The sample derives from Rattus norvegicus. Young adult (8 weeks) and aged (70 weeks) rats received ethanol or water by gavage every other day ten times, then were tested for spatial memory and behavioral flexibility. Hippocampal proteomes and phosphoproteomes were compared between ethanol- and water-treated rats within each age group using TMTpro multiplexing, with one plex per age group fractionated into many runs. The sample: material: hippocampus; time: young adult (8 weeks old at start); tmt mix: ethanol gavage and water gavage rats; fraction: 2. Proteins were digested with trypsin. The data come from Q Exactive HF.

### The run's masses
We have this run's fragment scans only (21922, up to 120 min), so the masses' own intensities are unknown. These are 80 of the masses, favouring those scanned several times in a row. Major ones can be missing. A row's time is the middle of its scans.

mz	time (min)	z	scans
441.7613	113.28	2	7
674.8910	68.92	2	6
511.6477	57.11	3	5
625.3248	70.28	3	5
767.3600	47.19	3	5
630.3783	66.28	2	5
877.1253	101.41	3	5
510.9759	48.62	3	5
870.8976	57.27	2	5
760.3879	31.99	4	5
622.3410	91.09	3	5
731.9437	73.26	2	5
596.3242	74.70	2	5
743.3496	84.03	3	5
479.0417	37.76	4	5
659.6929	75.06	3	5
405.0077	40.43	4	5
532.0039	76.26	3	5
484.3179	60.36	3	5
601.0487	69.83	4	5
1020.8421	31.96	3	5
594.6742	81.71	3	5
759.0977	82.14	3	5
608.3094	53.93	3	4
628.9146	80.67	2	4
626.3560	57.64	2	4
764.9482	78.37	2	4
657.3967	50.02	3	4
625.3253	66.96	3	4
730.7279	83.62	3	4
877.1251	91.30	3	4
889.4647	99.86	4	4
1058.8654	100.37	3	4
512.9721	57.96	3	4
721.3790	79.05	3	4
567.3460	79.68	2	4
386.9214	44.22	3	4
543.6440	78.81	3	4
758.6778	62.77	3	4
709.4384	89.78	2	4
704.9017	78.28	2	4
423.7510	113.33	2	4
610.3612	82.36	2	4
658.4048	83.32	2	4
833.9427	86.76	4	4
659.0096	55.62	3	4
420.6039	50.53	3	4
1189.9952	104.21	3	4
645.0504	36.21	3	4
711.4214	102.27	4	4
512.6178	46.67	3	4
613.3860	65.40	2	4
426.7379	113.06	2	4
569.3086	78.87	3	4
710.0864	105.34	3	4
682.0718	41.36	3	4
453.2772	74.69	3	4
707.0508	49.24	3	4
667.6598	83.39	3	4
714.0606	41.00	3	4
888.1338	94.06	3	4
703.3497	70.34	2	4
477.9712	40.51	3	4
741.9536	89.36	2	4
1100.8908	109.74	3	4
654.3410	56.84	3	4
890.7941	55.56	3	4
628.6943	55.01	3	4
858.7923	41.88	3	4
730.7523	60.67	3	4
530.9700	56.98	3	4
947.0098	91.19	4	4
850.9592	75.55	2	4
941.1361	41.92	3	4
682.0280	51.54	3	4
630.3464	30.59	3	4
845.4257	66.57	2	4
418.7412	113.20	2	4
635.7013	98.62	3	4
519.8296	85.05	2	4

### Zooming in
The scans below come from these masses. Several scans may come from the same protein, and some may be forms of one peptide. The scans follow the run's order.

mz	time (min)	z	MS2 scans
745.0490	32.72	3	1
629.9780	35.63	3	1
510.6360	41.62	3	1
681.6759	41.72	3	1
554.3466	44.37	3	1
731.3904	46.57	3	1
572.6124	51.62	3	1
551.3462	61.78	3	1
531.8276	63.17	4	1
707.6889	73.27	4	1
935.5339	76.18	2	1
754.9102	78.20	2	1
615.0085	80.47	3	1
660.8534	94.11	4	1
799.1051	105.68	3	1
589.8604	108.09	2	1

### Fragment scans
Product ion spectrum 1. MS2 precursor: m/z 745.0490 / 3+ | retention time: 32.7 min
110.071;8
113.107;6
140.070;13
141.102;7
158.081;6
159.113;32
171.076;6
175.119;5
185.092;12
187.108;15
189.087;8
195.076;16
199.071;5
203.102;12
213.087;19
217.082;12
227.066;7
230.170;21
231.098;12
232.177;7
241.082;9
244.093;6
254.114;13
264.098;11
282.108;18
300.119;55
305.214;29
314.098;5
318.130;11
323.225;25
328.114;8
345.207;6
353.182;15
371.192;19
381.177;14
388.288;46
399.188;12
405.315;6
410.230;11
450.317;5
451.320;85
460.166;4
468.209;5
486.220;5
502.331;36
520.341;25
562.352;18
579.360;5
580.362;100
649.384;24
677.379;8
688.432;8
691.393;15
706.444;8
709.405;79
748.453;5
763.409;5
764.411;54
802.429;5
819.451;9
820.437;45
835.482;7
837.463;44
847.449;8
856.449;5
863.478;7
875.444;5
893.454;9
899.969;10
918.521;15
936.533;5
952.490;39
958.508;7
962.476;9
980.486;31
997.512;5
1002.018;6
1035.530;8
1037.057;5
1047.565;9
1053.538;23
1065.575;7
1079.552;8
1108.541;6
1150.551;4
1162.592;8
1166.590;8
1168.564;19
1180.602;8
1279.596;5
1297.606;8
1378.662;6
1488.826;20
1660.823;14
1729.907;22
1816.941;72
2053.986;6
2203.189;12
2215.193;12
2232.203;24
Peptide call: ETSVSK(+304.21)EDTDQEEK(+304.21)
Confidence: confident
Close rivals: -
From: PC4 and SFRS1-interacting protein (Psip1, Q812D1)
Fragment matches: y2+ at 580.362 | y1+ at 451.320 | y3+ at 709.405 | y10+ at 1816.941 | b3-H2O+ at 300.119 | int. SK(+304.21)ED at 764.411 | y4-NH3+ at 820.437 | y4+ at 837.463 | y5+ at 952.490 | int. SK(+304.21)-H2O at 502.331 | int. SV-CO at 159.113 | intact tag at 305.214 | int. SK(+304.21) at 520.341 | int. SK(+304.21)E at 649.384 | y6+ at 1053.538 | y9+ at 1729.907 | b2-H2O+ at 213.087 | y7+ at 1168.564 | y2-H2O+ at 562.352 | y3-H2O+ at 691.393 | b6-H2O+ at 918.521 | int. SV at 187.108 | b2+ at 231.098 | int. DT at 217.082 | a2+ at 203.102 | b4-H2O+ at 399.188 | b3+ at 318.130 | y4-H2O++ at 410.230 | y10-H2O++ at 899.969 | b7-H2O+ at 1047.565 | y4-H2O+ at 819.451 | int. SVSK(+304.21) at 706.444 | b8-H2O+ at 1162.592 | y8+ at 1297.606 | int. TS at 189.087 | y6-H2O+ at 1035.530 | b8+ at 1180.602 | int. K(+304.21)ED at 677.379 | y11++ at 958.508 | b7+ at 1065.575 | int. DQ at 244.093 | int. TS-H2O at 171.076 | y12++ at 1002.018 | b10-H2O+ at 1378.662 | y8-H2O+ at 1279.596 | b6+ at 936.533 | b5-H2O+ at 486.220 | int. DT-H2O at 199.071 | y9-H2O++ at 856.449 | int. VSK(+304.21)E at 748.453 | y7-H2O+ at 1150.551 | int. DTDQ at 460.166

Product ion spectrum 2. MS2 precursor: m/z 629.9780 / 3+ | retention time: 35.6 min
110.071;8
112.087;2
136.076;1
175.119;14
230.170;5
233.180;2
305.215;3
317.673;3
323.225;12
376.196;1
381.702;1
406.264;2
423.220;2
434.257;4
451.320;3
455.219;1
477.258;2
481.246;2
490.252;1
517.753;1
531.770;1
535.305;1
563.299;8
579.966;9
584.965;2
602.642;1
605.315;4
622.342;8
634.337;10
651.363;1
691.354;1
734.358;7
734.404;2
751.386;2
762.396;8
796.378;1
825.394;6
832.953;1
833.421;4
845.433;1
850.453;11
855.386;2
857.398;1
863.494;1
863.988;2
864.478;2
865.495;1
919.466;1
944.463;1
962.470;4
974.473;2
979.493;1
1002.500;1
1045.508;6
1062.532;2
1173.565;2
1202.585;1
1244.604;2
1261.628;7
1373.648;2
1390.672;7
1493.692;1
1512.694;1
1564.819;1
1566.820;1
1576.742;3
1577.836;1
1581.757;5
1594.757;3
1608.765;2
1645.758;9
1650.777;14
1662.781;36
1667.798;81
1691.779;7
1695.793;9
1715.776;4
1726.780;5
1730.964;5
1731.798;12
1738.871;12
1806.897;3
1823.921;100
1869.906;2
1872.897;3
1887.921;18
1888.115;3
Peptide call: (+304.21)-EEAQM(+15.99)EVEQYRR
Confidence: confident
Close rivals: -
From: V-type proton ATPase subunit G (Atp6v1g2, F7EMR7)
Fragment matches: parent+ at 1887.921 | y1+ at 175.119 | y6+ at 850.453 | b3+ at 634.337 | b11-H2O+ at 1695.793 | b4+ at 762.396 | b2+ at 563.299 | y4+ at 622.342 | y10-CH4SO+ at 1261.628 | y5-NH3+ at 734.358 | y11-CH4SO+ at 1390.672 | y6-NH3+ at 833.421 | b1+ at 434.257 | y4-NH3+ at 605.315 | y7-NH3+ at 962.470 | intact tag at 305.215 | y8-CH4SO+ at 1062.532 | b6-CH4SO+ at 974.473 | immonium R-NH3 at 112.087 | a4+ at 734.404 | a1+ at 406.264 | y7-H2O++ at 481.246 | y5+ at 751.386 | y3-NH3+ at 477.258 | y7++ at 490.252 | y7+ at 979.493 | b5-CH4SO+ at 845.433 | b8-CH4SO+ at 1202.585 | y5++ at 376.196 | a2+ at 535.305 | immonium Y at 136.076 | parent++ at 944.463

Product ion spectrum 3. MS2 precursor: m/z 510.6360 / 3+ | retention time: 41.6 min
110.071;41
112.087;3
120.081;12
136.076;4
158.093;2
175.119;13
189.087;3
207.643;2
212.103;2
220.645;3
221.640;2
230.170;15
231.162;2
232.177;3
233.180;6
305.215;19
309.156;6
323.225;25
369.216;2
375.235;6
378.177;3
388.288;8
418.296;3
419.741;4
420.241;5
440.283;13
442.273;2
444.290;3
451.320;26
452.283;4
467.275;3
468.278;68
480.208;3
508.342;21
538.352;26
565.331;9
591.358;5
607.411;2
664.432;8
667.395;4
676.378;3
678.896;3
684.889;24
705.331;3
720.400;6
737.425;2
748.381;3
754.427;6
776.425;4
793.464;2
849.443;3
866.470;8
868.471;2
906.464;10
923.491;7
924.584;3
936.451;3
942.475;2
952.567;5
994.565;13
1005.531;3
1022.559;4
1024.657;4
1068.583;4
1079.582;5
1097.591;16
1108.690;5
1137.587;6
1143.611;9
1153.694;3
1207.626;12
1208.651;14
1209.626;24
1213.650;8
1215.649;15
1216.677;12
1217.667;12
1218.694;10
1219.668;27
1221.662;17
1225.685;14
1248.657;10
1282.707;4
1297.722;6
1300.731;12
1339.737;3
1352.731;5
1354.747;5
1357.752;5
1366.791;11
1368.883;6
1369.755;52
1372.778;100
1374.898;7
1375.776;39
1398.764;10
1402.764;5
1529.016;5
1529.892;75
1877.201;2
Peptide call: (+304.21)-RFEEGVGK(+304.21)
Confidence: fairly confident
Close rivals: -
From: Exocyst complex component 8 (Exoc8, O54924)
Fragment matches: parent+ at 1529.892 | y1+ at 451.320 | y2+ at 508.342 | intact tag at 305.215 | a6+ at 994.565 | immonium F at 120.081 | b5-NH3+ at 906.464 | b4+ at 866.470 | y4+ at 664.432 | b5+ at 923.491 | b3-NH3+ at 720.400 | b7+ at 1079.582 | b2-NH3+ at 591.358 | b6+ at 1022.559 | b4-NH3+ at 849.443 | b6-NH3+ at 1005.531 | immonium R-NH3 at 112.087 | y3+ at 607.411 | b3+ at 737.425 | b3++ at 369.216 | b1++ at 231.162

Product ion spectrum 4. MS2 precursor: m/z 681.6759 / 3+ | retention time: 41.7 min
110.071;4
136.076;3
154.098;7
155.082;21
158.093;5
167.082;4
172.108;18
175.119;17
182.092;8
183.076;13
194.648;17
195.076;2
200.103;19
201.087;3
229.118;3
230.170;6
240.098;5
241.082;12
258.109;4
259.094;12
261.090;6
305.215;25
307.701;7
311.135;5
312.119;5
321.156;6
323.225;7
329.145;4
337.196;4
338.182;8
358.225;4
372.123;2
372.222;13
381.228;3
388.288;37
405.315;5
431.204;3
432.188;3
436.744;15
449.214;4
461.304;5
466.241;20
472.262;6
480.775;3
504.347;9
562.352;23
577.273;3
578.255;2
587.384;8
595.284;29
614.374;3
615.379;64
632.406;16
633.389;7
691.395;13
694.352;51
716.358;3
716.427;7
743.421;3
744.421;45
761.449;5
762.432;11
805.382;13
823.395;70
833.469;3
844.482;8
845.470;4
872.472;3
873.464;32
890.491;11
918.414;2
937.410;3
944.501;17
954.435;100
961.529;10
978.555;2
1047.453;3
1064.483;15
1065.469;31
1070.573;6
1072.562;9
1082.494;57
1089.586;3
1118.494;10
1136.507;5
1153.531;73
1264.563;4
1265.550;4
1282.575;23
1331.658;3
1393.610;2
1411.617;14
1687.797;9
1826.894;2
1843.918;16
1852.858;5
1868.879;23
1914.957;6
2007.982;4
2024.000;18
Peptide call: QAK(+304.21)EEAQMEVEQYR
Confidence: confident
Close rivals: -
From: V-type proton ATPase subunit G (Atp6v1g2, F7EMR7)
Fragment matches: y7+ at 954.435 | y9+ at 1153.531 | y6+ at 823.395 | b3-NH3+ at 615.379 | y8+ at 1082.494 | y5+ at 694.352 | b4-NH3+ at 744.421 | b5-NH3+ at 873.464 | y8-NH3+ at 1065.469 | y4+ at 595.284 | intact tag at 305.215 | y10+ at 1282.575 | int. K(+304.21)E at 562.352 | y3+ at 466.241 | b2+ at 200.103 | a2+ at 172.108 | b6-NH3+ at 944.501 | y1+ at 175.119 | y12+ at 1843.918 | b3+ at 632.406 | y8-H2O+ at 1064.483 | b5-H2O++ at 436.744 | y11+ at 1411.617 | b2-NH3+ at 183.076 | b4-H2O++ at 372.222 | y6-H2O+ at 805.382 | int. K(+304.21)EE at 691.395 | int. EE-H2O at 241.082 | int. EE at 259.094 | b5+ at 890.491 | int. AK(+304.21)EE at 762.432 | b6+ at 961.529 | int. AK(+304.21) at 504.347 | b7-NH3+ at 1072.562 | y2+ at 338.182 | b2-H2O+ at 182.092 | b3-H2O++ at 307.701 | int. AK(+304.21)E at 633.389 | b6-H2O++ at 472.262 | y2-NH3+ at 321.156 | y13+ at 1914.957 | int. ME at 261.090 | int. EAQ-H2O at 311.135 | y9-NH3+ at 1136.507 | y1-NH3+ at 158.093 | b4+ at 761.449 | int. EQ-H2O at 240.098 | int. EQ at 258.109 | y3-NH3+ at 449.214 | y10-H2O+ at 1264.563 | int. EAQ at 329.145 | y10-NH3+ at 1265.550 | int. EA at 201.087 | b4++ at 381.228 | b9-H2O+ at 1331.658 | b5-H2O+ at 872.472 | b7+ at 1089.586 | immonium Y at 136.076 | y7-NH3+ at 937.410 | b10-NH3++ at 716.358 | int. EV at 229.118 | y9++ at 577.273 | y11-H2O+ at 1393.610 | y12-NH3+ at 1826.894 | y4-NH3+ at 578.255

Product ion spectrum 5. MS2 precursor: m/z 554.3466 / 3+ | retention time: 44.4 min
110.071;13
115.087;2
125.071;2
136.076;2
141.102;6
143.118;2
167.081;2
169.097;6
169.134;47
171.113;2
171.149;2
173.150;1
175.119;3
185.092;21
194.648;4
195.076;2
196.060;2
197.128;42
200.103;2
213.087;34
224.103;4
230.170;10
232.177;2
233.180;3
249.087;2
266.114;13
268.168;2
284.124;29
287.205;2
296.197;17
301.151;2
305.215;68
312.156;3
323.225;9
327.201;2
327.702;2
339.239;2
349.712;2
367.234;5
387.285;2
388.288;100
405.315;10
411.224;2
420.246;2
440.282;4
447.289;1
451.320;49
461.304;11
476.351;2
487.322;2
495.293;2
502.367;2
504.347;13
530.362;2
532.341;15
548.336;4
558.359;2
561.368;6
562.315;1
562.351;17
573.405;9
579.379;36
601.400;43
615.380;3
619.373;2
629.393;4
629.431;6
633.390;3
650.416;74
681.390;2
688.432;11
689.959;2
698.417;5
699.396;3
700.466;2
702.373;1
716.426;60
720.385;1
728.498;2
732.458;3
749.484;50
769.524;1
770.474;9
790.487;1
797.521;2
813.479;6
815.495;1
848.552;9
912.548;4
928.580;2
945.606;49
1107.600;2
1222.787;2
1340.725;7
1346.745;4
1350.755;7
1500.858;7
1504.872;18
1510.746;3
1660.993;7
Peptide call: DPAK(+304.21)PVVAQK(+304.21)
Confidence: confident
Close rivals: -
From: RCG33529, isoform CRA_c (rCG_33529, A6HIL3)
Fragment matches: y3+ at 650.416 | intact tag at 305.215 | b4+ at 716.426 | y4+ at 749.484 | y6+ at 945.606 | y1+ at 451.320 | int. PV-CO at 169.134 | int. PAK(+304.21) at 601.400 | int. PV at 197.128 | y2+ at 579.379 | b2+ at 213.087 | b3+ at 284.124 | a2+ at 185.092 | int. PVV at 296.197 | y2-NH3+ at 562.351 | int. AK(+304.21) at 504.347 | b3-H2O+ at 266.114 | a4+ at 688.432 | y5+ at 848.552 | b5+ at 813.479 | int. K(+304.21)PV at 629.431 | y2-H2O+ at 561.368 | int. PA-CO at 141.102 | int. PA at 169.097 | b4-H2O+ at 698.417 | int. PVVA at 367.234 | b6+ at 912.548 | y3-NH3+ at 633.390 | b4-NH3+ at 699.396 | y4-NH3+ at 732.458 | int. VA-CO at 143.118 | int. PAK(+304.21)PV at 797.521 | b2-H2O+ at 195.076 | int. AK(+304.21)-CO at 476.351 | int. VA at 171.113 | int. K(+304.21)P at 530.362 | y6-NH3+ at 928.580 | int. K(+304.21)PVV at 728.498 | b4-H2O++ at 349.712 | int. PVVAQ at 495.293 | int. AK(+304.21)PV at 700.466 | int. AQ at 200.103 | int. K(+304.21)P-CO at 502.367

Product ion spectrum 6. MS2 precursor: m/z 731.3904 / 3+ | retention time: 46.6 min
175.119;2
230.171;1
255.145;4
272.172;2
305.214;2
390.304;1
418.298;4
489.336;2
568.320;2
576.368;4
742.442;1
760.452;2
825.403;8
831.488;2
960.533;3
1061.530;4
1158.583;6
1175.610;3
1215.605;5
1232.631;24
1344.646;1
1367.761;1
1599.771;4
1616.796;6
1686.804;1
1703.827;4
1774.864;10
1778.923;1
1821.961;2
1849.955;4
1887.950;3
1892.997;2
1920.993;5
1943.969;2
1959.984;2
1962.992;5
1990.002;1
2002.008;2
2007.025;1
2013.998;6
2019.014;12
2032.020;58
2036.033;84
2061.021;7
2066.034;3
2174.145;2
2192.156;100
Peptide call: (+304.21)-LASPSAEGPPRPC(+57.02)PGAAPR
Confidence: confident
Close rivals: -
From: Target of myb1 homolog (Chicken) (Tom1, Q5XI21)
Fragment matches: parent+ at 2192.156 | y12+ at 1232.631 | y18+ at 1774.864 | y8+ at 825.403 | y16+ at 1616.796 | y11-NH3+ at 1158.583 | y12-NH3+ at 1215.605 | b17+ at 1920.993 | y17+ at 1703.827 | b3+ at 576.368 | y10-NH3+ at 1061.530 | y2-NH3+ at 255.145 | y16-NH3+ at 1599.771 | b16+ at 1849.955 | b1+ at 418.298 | b7+ at 960.533 | y11+ at 1175.610 | b2+ at 489.336 | a17+ at 1892.997 | y1+ at 175.119 | y2+ at 272.172 | y6+ at 568.320 | b5+ at 760.452 | a16+ at 1821.961 | b6+ at 831.488 | intact tag at 305.214 | a1+ at 390.304 | y13-NH3+ at 1344.646 | y17-NH3+ at 1686.804 | b11+ at 1367.761 | b15+ at 1778.923 | b5-H2O+ at 742.442

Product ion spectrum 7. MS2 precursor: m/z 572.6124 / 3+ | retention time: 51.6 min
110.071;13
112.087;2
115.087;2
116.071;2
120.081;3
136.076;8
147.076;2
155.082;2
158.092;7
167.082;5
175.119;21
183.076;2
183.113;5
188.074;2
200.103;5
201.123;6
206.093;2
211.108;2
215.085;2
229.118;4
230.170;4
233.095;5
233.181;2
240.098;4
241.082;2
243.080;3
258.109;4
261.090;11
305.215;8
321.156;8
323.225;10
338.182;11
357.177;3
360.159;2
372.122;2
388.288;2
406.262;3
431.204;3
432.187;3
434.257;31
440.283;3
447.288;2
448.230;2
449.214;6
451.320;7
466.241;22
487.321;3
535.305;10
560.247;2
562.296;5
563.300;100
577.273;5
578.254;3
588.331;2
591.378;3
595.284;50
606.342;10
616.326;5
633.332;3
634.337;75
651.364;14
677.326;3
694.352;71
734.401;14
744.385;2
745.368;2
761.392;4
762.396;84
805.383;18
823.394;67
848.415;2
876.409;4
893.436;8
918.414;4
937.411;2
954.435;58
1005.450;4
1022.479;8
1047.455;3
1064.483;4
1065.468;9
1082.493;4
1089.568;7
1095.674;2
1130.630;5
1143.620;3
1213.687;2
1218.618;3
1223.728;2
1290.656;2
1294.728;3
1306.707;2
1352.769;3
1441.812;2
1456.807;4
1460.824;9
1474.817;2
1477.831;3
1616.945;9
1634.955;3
Relative to scan 4, the neutral mass is about 327.19 Da lighter. The peaks in common include that scan's y2+, y3+, y4+, y5+, y6+, y7+, y8+ and y9++. Moved by the same mass: scan 4's b4+ to 434.257 (b1+ here), b5+ to 563.300 (b2+ here), b6+ to 634.337 (b3+ here), b7+ to 762.396 (b4+ here).
Peptide call: (+304.21)-EEAQMEVEQYR
Confidence: confident
Close rivals: -
From: V-type proton ATPase subunit G (Atp6v1g2, F7EMR7)
Fragment matches: b2+ at 563.300 | b4+ at 762.396 | b3+ at 634.337 | y5+ at 694.352 | y6+ at 823.394 | y7+ at 954.435 | y4+ at 595.284 | b1+ at 434.257 | y3+ at 466.241 | y1+ at 175.119 | y6-H2O+ at 805.383 | a4+ at 734.401 | int. ME at 261.090 | y2+ at 338.182 | a2+ at 535.305 | a3+ at 606.342 | y8-NH3+ at 1065.468 | b6+ at 1022.479 | immonium Y at 136.076 | y2-NH3+ at 321.156 | b5+ at 893.436 | intact tag at 305.215 | y1-NH3+ at 158.092 | y3-NH3+ at 449.214 | int. EV-CO at 201.123 | int. ME-CO at 233.095 | y9++ at 577.273 | int. AQ at 200.103 | b3-H2O+ at 616.326 | y8-H2O+ at 1064.483 | b6-NH3+ at 1005.450 | int. EQ-H2O at 240.098 | int. EV at 229.118 | y8+ at 1082.493 | b5-NH3+ at 876.409 | int. EQ at 258.109 | y4-NH3+ at 578.254 | int. VEQ at 357.177 | int. ME-H2O at 243.080 | a1+ at 406.262 | y5-NH3+ at 677.326 | b4-H2O+ at 744.385 | b4-NH3+ at 745.368 | int. EV-H2O at 211.108 | y3-H2O+ at 448.230 | y7-NH3+ at 937.411 | immonium R-NH3 at 112.087 | int. MEV at 360.159

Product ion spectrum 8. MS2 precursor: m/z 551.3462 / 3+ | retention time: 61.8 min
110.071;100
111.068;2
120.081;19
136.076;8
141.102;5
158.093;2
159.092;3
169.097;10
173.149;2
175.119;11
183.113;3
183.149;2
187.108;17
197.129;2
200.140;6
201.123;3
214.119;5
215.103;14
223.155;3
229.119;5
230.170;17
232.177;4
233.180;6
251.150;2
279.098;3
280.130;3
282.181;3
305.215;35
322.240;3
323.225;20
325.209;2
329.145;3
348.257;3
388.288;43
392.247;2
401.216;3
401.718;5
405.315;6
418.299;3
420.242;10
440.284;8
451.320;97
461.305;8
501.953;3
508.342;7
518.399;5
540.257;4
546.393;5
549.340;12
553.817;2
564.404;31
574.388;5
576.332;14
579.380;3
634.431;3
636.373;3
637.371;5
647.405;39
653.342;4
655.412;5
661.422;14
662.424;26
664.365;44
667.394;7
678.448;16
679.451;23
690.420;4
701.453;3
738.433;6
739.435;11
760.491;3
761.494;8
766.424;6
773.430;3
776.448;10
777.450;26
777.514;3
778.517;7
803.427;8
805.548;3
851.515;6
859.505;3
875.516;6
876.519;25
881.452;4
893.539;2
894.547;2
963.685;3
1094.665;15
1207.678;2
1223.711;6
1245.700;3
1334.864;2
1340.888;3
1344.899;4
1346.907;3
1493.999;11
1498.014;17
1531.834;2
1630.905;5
Peptide call: (+304.21)-QTILDVNLK(+304.21)
Confidence: confident
Close rivals: -
From: 3 beta-hydroxysteroid dehydrogenase/Delta 5-->4-isomerase type 1 (Hsd3b1, P22071) (or a close relative)
Fragment matches: y1+ at 451.320 | b3+ at 647.405 | intact tag at 305.215 | y2+ at 564.404 | y3+ at 678.448 | y3-NH3+ at 661.422 | b5+ at 875.516 | y2-H2O+ at 546.393 | y4+ at 777.514 | b4+ at 760.491 | int. DVN at 329.145
Apparently also in the isolation window: (+304.21)-DMIHIADTK(+304.21) [z=3] - b3+ at 664.365 | y3+ at 667.394 | y4+ at 738.433 | y5+ at 851.515

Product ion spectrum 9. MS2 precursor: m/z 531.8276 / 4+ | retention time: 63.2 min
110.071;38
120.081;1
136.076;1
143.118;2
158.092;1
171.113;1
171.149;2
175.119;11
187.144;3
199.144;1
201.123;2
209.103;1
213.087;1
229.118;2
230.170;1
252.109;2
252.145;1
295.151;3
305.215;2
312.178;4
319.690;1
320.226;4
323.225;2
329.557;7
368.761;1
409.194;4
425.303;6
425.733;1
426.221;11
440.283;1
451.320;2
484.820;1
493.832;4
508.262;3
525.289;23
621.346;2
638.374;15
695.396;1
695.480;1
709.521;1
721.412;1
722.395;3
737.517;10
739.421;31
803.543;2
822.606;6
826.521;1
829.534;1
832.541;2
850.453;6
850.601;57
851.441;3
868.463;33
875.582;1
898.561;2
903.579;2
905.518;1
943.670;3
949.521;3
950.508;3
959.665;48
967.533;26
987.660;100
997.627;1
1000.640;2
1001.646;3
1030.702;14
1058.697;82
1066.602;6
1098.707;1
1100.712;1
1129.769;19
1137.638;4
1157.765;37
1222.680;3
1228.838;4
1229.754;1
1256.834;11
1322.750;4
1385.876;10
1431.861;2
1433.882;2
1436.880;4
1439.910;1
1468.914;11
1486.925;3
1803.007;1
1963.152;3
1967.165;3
Peptide call: (+304.21)-K(+304.21)LHAVVETLVNHR
Confidence: confident
Close rivals: -
From: Sorting nexin-1 (Snx1, Q99N27)
Fragment matches: b3+ at 987.660 | b4+ at 1058.697 | b2+ at 850.601 | a3+ at 959.665 | immonium H at 110.071 | b5+ at 1157.765 | y7+ at 868.463 | y6+ at 739.421 | y8+ at 967.533 | y4+ at 525.289 | a5+ at 1129.769 | y5+ at 638.374 | a4+ at 1030.702 | b8-H2O+ at 1468.914 | b6+ at 1256.834 | y3+ at 426.221 | y1+ at 175.119 | b7+ at 1385.876 | b1+ at 737.517 | y9+ at 1066.602 | y7-H2O+ at 850.453 | a2+ at 822.606 | y3-NH3+ at 409.194 | y2+ at 312.178 | a6+ at 1228.838 | y10+ at 1137.638 | b8+ at 1486.925 | y7-NH3+ at 851.441 | y8-NH3+ at 950.508 | y8-H2O+ at 949.521 | y4-NH3+ at 508.262 | y2-NH3+ at 295.151 | y6-NH3+ at 722.395 | int. VE at 229.118 | int. AV-CO at 143.118 | int. NH at 252.109 | int. VV-CO at 171.149 | y5-NH3+ at 621.346 | intact tag at 305.215 | int. VE-CO at 201.123 | int. AV at 171.113 | y7-H2O++ at 425.733 | y1-NH3+ at 158.092 | int. HA at 209.103 | int. VV at 199.144 | y6-H2O+ at 721.412 | y5++ at 319.690 | a1+ at 709.521

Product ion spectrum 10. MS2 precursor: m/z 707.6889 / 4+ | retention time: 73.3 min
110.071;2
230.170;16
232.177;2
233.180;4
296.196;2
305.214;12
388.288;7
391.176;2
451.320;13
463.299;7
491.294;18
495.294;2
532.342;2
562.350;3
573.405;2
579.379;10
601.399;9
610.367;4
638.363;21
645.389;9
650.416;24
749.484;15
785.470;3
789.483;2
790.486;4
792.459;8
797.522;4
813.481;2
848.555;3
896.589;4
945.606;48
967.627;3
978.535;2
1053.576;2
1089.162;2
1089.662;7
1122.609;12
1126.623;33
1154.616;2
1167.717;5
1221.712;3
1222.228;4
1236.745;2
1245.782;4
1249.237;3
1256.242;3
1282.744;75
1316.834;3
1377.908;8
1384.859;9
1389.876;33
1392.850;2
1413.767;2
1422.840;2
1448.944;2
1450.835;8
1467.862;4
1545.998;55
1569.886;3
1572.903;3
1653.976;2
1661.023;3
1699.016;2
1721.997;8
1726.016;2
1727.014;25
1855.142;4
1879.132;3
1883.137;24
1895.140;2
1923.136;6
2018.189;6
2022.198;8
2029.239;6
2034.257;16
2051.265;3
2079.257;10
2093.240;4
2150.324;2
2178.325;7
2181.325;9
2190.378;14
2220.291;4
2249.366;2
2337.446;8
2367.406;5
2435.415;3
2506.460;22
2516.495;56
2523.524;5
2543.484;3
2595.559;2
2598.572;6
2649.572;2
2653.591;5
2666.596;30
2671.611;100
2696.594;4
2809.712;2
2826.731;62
Relative to scan 5, this peptide measures about 1166.71 Da heavier. The peaks in common include that scan's y1+, y2+, y3+, y4+, y5+ and y6+. Shifted by that mass: scan 5's b3+ to 1450.835 (b7+ here), b4+ to 1883.137 (b8+ here), b6+ to 2079.257 (b10+ here).
Peptide call: (+304.21)-WFPK(+304.21)DPAK(+304.21)PVVAQK(+304.21)
Confidence: confident
Close rivals: -
From: RCG33529, isoform CRA_c (rCG_33529, A6HIL3)
Fragment matches: b5+ at 1282.744 | y9+ at 1545.998 | y6+ at 945.606 | b8+ at 1883.137 | y3+ at 650.416 | b2+ at 638.363 | b1+ at 491.294 | y4+ at 749.484 | y12+ at 2190.378 | y1+ at 451.320 | intact tag at 305.214 | b10+ at 2079.257 | y2+ at 579.379 | int. PAK(+304.21) at 601.399 | int. PK(+304.21)D at 645.389 | b7+ at 1450.835 | y7+ at 1377.908 | int. FPK(+304.21)D at 792.459 | y13+ at 2337.446 | b11++ at 1089.662 | b11+ at 2178.325 | a1+ at 463.299 | b4+ at 1167.717 | a8+ at 1855.142 | int. PAK(+304.21)PVV at 896.589 | int. PAK(+304.21)PV at 797.522 | a2+ at 610.367 | int. PK(+304.21)DPAK(+304.21) at 1245.782 | y10+ at 1661.023 | y5+ at 848.555 | y2-NH3+ at 562.350 | a10+ at 2051.265 | int. PVVAQ at 495.294 | b12+ at 2249.366 | a7+ at 1422.840 | int. PK(+304.21)DPA at 813.481 | a11+ at 2150.324 | int. PVV at 296.196 | y8+ at 1448.944

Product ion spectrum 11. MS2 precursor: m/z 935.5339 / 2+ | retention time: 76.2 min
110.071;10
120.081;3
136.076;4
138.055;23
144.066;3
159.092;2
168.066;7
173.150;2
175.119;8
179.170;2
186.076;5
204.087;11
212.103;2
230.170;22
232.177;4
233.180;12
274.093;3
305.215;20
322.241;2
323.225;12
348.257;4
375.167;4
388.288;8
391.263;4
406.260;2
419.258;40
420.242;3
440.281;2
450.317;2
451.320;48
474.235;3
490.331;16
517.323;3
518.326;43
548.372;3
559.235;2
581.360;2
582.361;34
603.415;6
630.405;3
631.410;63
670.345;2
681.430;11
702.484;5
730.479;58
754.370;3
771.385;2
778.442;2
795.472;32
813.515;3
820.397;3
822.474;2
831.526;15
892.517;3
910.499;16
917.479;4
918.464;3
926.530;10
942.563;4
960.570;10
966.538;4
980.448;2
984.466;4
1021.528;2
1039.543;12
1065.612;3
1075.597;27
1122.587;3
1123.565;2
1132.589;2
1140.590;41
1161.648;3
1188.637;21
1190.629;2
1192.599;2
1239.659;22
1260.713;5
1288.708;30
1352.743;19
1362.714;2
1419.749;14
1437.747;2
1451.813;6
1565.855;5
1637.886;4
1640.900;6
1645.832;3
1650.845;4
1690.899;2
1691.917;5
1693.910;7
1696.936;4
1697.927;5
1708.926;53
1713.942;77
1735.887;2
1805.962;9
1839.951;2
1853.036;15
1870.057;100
Peptide call: (+304.21)-NVLVTEDNVMK(+304.21)
Confidence: confident
Close rivals: -
From: Fibroblast growth factor receptor (Fgfr3, A0A0G2K210)
Fragment matches: parent+ at 1870.057 | b3+ at 631.410 | b4+ at 730.479 | y1+ at 451.320 | b2+ at 518.326 | y7+ at 1140.590 | b1+ at 419.258 | y2+ at 582.361 | y4+ at 795.472 | b9+ at 1288.708 | b7+ at 1075.597 | y8+ at 1239.659 | intact tag at 305.215 | y9+ at 1352.743 | y5+ at 910.499 | a2+ at 490.331 | b5+ at 831.526 | b10+ at 1419.749 | y6+ at 1039.543 | y3+ at 681.430 | b6+ at 960.570 | parent-H2O++ at 926.530 | y10+ at 1451.813 | a3+ at 603.415 | a4+ at 702.484 | a9+ at 1260.713 | b6-H2O+ at 942.563 | a1+ at 391.263 | y7-H2O+ at 1122.587 | b5-H2O+ at 813.515 | y6-H2O+ at 1021.528 | y7-NH3+ at 1123.565 | y4-NH3+ at 778.442

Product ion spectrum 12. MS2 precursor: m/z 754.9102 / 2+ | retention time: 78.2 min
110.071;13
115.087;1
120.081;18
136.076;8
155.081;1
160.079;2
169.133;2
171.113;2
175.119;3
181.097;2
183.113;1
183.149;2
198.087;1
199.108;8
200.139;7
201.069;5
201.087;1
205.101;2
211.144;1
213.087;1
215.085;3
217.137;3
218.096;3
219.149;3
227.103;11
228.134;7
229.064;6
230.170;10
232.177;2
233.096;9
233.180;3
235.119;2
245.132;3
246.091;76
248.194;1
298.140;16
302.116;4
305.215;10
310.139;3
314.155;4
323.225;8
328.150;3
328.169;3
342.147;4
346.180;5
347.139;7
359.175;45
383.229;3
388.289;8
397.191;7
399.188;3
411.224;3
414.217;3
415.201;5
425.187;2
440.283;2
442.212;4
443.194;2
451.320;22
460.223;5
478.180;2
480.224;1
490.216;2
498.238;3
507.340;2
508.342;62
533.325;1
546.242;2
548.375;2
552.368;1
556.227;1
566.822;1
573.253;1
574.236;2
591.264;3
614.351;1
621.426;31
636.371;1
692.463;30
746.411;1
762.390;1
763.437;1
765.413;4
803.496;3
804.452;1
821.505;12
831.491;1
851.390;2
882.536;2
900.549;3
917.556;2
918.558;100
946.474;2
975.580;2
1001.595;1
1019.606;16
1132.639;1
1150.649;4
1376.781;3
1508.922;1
Peptide call: MNLMTPEALGK(+304.21)
Confidence: confident
Close rivals: -
From: Exocyst complex component 8 (Exoc8, O54924)
Fragment matches: y6+ at 918.558 | b2+ at 246.091 | y2+ at 508.342 | b3+ at 359.175 | y3+ at 621.426 | y4+ at 692.463 | y1+ at 451.320 | y7+ at 1019.606 | int. PEA at 298.140 | y5+ at 821.505 | int. PE at 227.103 | intact tag at 305.215 | int. MT at 233.096 | int. TP at 199.108 | int. NL at 228.134 | int. NL-CO at 200.139 | b2-NH3+ at 229.064 | int. NLMT at 460.223 | int. LMT at 346.180 | y8+ at 1150.649 | b3-NH3+ at 342.147 | a2+ at 218.096 | b5+ at 591.264 | int. MT-H2O at 215.085 | y6-H2O+ at 900.549 | int. LMT-H2O at 328.169 | int. LM at 245.132 | int. TPE at 328.150 | int. LM-CO at 217.137 | int. PEAL at 411.224 | y5-H2O+ at 803.496 | int. TPE-H2O at 310.139 | int. TPEA at 399.188 | int. MT-CO at 205.101 | b5-NH3+ at 574.236 | int. LG at 171.113 | int. TP-H2O at 181.097 | b4+ at 490.216 | y7-H2O+ at 1001.595 | b5-H2O+ at 573.253 | y8-H2O++ at 566.822 | int. EA at 201.087 | y8-H2O+ at 1132.639

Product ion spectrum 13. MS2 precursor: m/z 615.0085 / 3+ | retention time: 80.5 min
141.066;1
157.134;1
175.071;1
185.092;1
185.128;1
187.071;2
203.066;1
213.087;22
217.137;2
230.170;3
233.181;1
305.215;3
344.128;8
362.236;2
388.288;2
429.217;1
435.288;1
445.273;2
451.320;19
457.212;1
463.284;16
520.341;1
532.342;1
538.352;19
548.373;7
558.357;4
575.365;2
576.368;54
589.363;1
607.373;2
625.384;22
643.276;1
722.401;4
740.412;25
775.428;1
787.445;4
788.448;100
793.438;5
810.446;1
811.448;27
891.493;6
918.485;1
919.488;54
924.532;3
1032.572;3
Peptide call: (+304.21)-GTIPDMIADSSK(+304.21)
Confidence: confident
Close rivals: -
From: NEDD8-activating enzyme E1 regulatory subunit (Nae1, A1L122)
Fragment matches: b5+ at 788.448 | b6+ at 919.488 | b3+ at 576.368 | y5+ at 811.448 | y4+ at 740.412 | int. PD at 213.087 | y3+ at 625.384 | y1+ at 451.320 | y2+ at 538.352 | b2+ at 463.284 | int. PDM at 344.128 | a3+ at 548.373 | a6+ at 891.493 | y5-H2O+ at 793.438 | b3-H2O+ at 558.357 | y4-H2O+ at 722.401 | intact tag at 305.215 | y6+ at 924.532 | b7+ at 1032.572 | y3-H2O+ at 607.373 | int. AD at 187.071 | b2-H2O+ at 445.273 | b1+ at 362.236 | int. PDMIAD at 643.276 | int. IA-CO at 157.134 | int. PD-CO at 185.092 | int. IPDM at 457.212 | int. SS at 175.071 | y2-H2O+ at 520.341 | int. IA at 185.128 | int. DS at 203.066 | a2+ at 435.288

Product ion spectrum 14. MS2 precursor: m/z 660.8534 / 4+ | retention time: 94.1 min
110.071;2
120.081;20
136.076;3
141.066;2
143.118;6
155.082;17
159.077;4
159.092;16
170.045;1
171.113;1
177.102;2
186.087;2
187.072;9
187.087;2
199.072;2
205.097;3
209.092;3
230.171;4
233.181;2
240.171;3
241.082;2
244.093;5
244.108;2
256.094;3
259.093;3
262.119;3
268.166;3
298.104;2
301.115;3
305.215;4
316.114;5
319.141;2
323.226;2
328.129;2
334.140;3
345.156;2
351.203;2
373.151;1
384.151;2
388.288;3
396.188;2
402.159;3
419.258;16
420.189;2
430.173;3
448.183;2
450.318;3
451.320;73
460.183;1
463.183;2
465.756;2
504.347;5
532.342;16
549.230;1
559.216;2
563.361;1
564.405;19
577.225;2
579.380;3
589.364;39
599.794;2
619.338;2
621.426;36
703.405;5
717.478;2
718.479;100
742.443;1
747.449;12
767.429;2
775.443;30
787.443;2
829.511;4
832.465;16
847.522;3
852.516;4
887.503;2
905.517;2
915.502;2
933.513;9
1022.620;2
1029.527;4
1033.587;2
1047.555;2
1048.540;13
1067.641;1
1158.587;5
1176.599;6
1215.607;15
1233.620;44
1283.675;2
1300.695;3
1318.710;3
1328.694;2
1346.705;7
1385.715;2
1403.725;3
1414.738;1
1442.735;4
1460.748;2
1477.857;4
Peptide call: (+304.21)-NIGWGTDQGIGGFGEEPGIK(+304.21)
Confidence: confident
Close rivals: -
From: Immediate early response 3-interacting protein 1 (Ier3ip1, P85007)
Fragment matches: y4+ at 718.479 | y1+ at 451.320 | b9+ at 1233.620 | b3+ at 589.364 | y3+ at 621.426 | b4+ at 775.443 | immonium F at 120.081 | y2+ at 564.405 | int. PG at 155.082 | b1+ at 419.258 | immonium W at 159.092 | b5+ at 832.465 | b2+ at 532.342 | b9-H2O+ at 1215.607 | b7+ at 1048.540 | a4+ at 747.449 | b6+ at 933.513 | int. GE at 187.072 | b10+ at 1346.705 | int. IG-CO at 143.118 | b8+ at 1176.599 | a2+ at 504.347 | int. GEE at 316.114 | b8-H2O+ at 1158.587 | int. DQ at 244.093 | intact tag at 305.215 | b12-H2O+ at 1442.735 | int. GT at 159.077 | y5-H2O+ at 829.511 | b11+ at 1403.725 | int. FGE at 334.140 | int. EE at 259.093 | int. GF at 205.097 | int. PGI at 268.166 | y5+ at 847.522 | int. DQG at 301.115 | a10+ at 1318.710 | int. GGF at 262.119 | int. GTDQ at 402.159 | int. GF-CO at 177.102 | int. GGFG at 319.141 | b10-H2O+ at 1328.694 | int. GT-H2O at 141.066 | y9++ at 619.338 | int. EE-H2O at 241.082 | b12+ at 1460.748 | int. GEE-H2O at 298.104 | y7+ at 1033.587 | int. GW at 244.108 | a6+ at 905.517 | int. WGT at 345.156 | int. QG at 186.087 | b6-H2O+ at 915.502 | b11-H2O+ at 1385.715 | int. FGEE at 463.183 | int. WGTD at 460.183 | int. IG at 171.113

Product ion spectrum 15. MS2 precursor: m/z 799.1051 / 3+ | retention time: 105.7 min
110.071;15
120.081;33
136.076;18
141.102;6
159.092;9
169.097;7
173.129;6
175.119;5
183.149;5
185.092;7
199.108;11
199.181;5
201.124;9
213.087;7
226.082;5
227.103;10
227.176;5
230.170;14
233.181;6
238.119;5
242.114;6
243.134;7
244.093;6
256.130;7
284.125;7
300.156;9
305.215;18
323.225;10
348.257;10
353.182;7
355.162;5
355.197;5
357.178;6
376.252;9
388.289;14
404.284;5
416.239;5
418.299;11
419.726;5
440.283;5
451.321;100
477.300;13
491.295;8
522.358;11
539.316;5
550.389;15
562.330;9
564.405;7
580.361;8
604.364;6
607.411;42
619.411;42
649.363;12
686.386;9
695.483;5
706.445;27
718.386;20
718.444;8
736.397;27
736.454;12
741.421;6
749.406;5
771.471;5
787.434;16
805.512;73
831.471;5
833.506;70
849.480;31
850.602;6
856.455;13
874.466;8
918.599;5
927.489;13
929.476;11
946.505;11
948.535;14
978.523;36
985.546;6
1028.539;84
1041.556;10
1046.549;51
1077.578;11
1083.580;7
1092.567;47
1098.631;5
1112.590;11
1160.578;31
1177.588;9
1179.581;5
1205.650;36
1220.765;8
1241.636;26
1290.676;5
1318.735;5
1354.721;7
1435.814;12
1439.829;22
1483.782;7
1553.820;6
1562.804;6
Peptide call: (+304.21)-WASSLENLLEDPEGVK(+304.21)
Confidence: confident
Close rivals: -
From: Regulator of G-protein signaling 10 (Rgs10, P49806)
Fragment matches: y1+ at 451.321 | y5+ at 833.506 | b7+ at 1092.567 | y3+ at 607.411 | b8+ at 1205.650 | b6+ at 978.523 | b5+ at 849.480 | b4+ at 736.397 | b4-H2O+ at 718.386 | intact tag at 305.215 | y2+ at 550.389 | y6+ at 948.535 | y4+ at 736.454 | b3+ at 649.363 | y7+ at 1077.578 | immonium W at 159.092 | b2+ at 562.330 | y4-H2O+ at 718.444 | b1+ at 491.295 | int. PEG at 284.125 | int. LEN at 357.178 | b11+ at 1562.804 | b5-H2O+ at 831.471 | b9+ at 1318.735

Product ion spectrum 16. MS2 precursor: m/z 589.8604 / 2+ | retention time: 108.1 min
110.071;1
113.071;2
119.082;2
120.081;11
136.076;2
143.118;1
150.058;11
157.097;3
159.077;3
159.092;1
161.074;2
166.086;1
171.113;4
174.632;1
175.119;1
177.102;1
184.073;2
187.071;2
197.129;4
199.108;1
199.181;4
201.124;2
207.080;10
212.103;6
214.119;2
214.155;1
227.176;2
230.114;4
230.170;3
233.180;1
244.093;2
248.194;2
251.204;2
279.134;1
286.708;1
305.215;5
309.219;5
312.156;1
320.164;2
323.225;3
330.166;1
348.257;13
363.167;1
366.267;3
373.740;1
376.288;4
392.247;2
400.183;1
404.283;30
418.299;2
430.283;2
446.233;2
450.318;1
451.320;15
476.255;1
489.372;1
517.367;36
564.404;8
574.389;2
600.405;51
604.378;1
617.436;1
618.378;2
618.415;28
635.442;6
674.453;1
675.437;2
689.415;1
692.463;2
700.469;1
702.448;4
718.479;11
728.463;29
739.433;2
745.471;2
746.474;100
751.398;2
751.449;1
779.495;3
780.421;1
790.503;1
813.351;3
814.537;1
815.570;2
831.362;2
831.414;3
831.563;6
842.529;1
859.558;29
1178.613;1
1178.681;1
Peptide call: (+304.21)-VLTQLLGM
Confidence: confident
Close rivals: -
From: V-type proton ATPase subunit G (Atp6v1g2, F7EMR7)
Fragment matches: b4+ at 746.474 | b3-H2O+ at 600.405 | b2+ at 517.367 | b1+ at 404.283 | b4-H2O+ at 728.463 | b5+ at 859.558 | b3+ at 618.415 | y1+ at 150.058 | a4+ at 718.479 | y2+ at 207.080 | int. TQ-H2O at 212.103 | a5+ at 831.563 | intact tag at 305.215 | int. TQ at 230.114 | a1+ at 376.288 | int. LL-CO at 199.181 | int. LG at 171.113 | int. LL at 227.176 | y3+ at 320.164 | int. LG-CO at 143.118 | b5-NH3+ at 842.529 | a2+ at 489.372

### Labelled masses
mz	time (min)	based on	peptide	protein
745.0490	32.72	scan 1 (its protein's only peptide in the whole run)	ETSVSK(+304.21)EDTDQEEK(+304.21)	Psip1 (rests on one peptide)
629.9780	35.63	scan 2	(+304.21)-EEAQM(+15.99)EVEQYRR	Atp6v1g2
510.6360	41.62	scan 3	(+304.21)-RFEEGVGK(+304.21)	Exoc8
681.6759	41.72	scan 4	QAK(+304.21)EEAQMEVEQYR	Atp6v1g2
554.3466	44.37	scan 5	DPAK(+304.21)PVVAQK(+304.21)	RCG33529, isoform CRA_c (A6HIL3)
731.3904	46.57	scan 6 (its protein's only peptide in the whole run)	(+304.21)-LASPSAEGPPRPC(+57.02)PGAAPR	Tom1 (rests on one peptide)
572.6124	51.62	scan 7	(+304.21)-EEAQMEVEQYR	Atp6v1g2
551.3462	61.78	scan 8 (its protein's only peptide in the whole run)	(+304.21)-QTILDVNLK(+304.21)	Hsd3b1 (or a close relative) (rests on one peptide)
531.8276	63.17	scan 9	(+304.21)-K(+304.21)LHAVVETLVNHR	Snx1
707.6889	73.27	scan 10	(+304.21)-WFPK(+304.21)DPAK(+304.21)PVVAQK(+304.21)	RCG33529, isoform CRA_c (A6HIL3)
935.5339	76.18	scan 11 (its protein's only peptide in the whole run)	(+304.21)-NVLVTEDNVMK(+304.21)	Fgfr3 (rests on one peptide)
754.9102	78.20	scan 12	MNLMTPEALGK(+304.21)	Exoc8
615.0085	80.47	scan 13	(+304.21)-GTIPDMIADSSK(+304.21)	Nae1
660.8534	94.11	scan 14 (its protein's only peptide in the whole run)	(+304.21)-NIGWGTDQGIGGFGEEPGIK(+304.21)	Ier3ip1 (rests on one peptide)
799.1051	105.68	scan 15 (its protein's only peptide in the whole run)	(+304.21)-WASSLENLLEDPEGVK(+304.21)	Rgs10 (rests on one peptide)
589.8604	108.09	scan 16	(+304.21)-VLTQLLGM	Atp6v1g2

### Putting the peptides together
- Scans 2, 4, 7 and 16: 4 peptides of V-type proton ATPase subunit G (Atp6v1g2, F7EMR7). These scans cover residues 35-49 and 95-102 of its 118 residues.
- Scans 3 and 12: 2 peptides of Exocyst complex component 8 (Exoc8, O54924). These scans cover residues 569-579 and 683-690 of its 716 residues.
- Scans 5 and 10: 2 peptides of RCG33529, isoform CRA_c (rCG_33529, A6HIL3). These scans cover residues 41-54 of its 137 residues.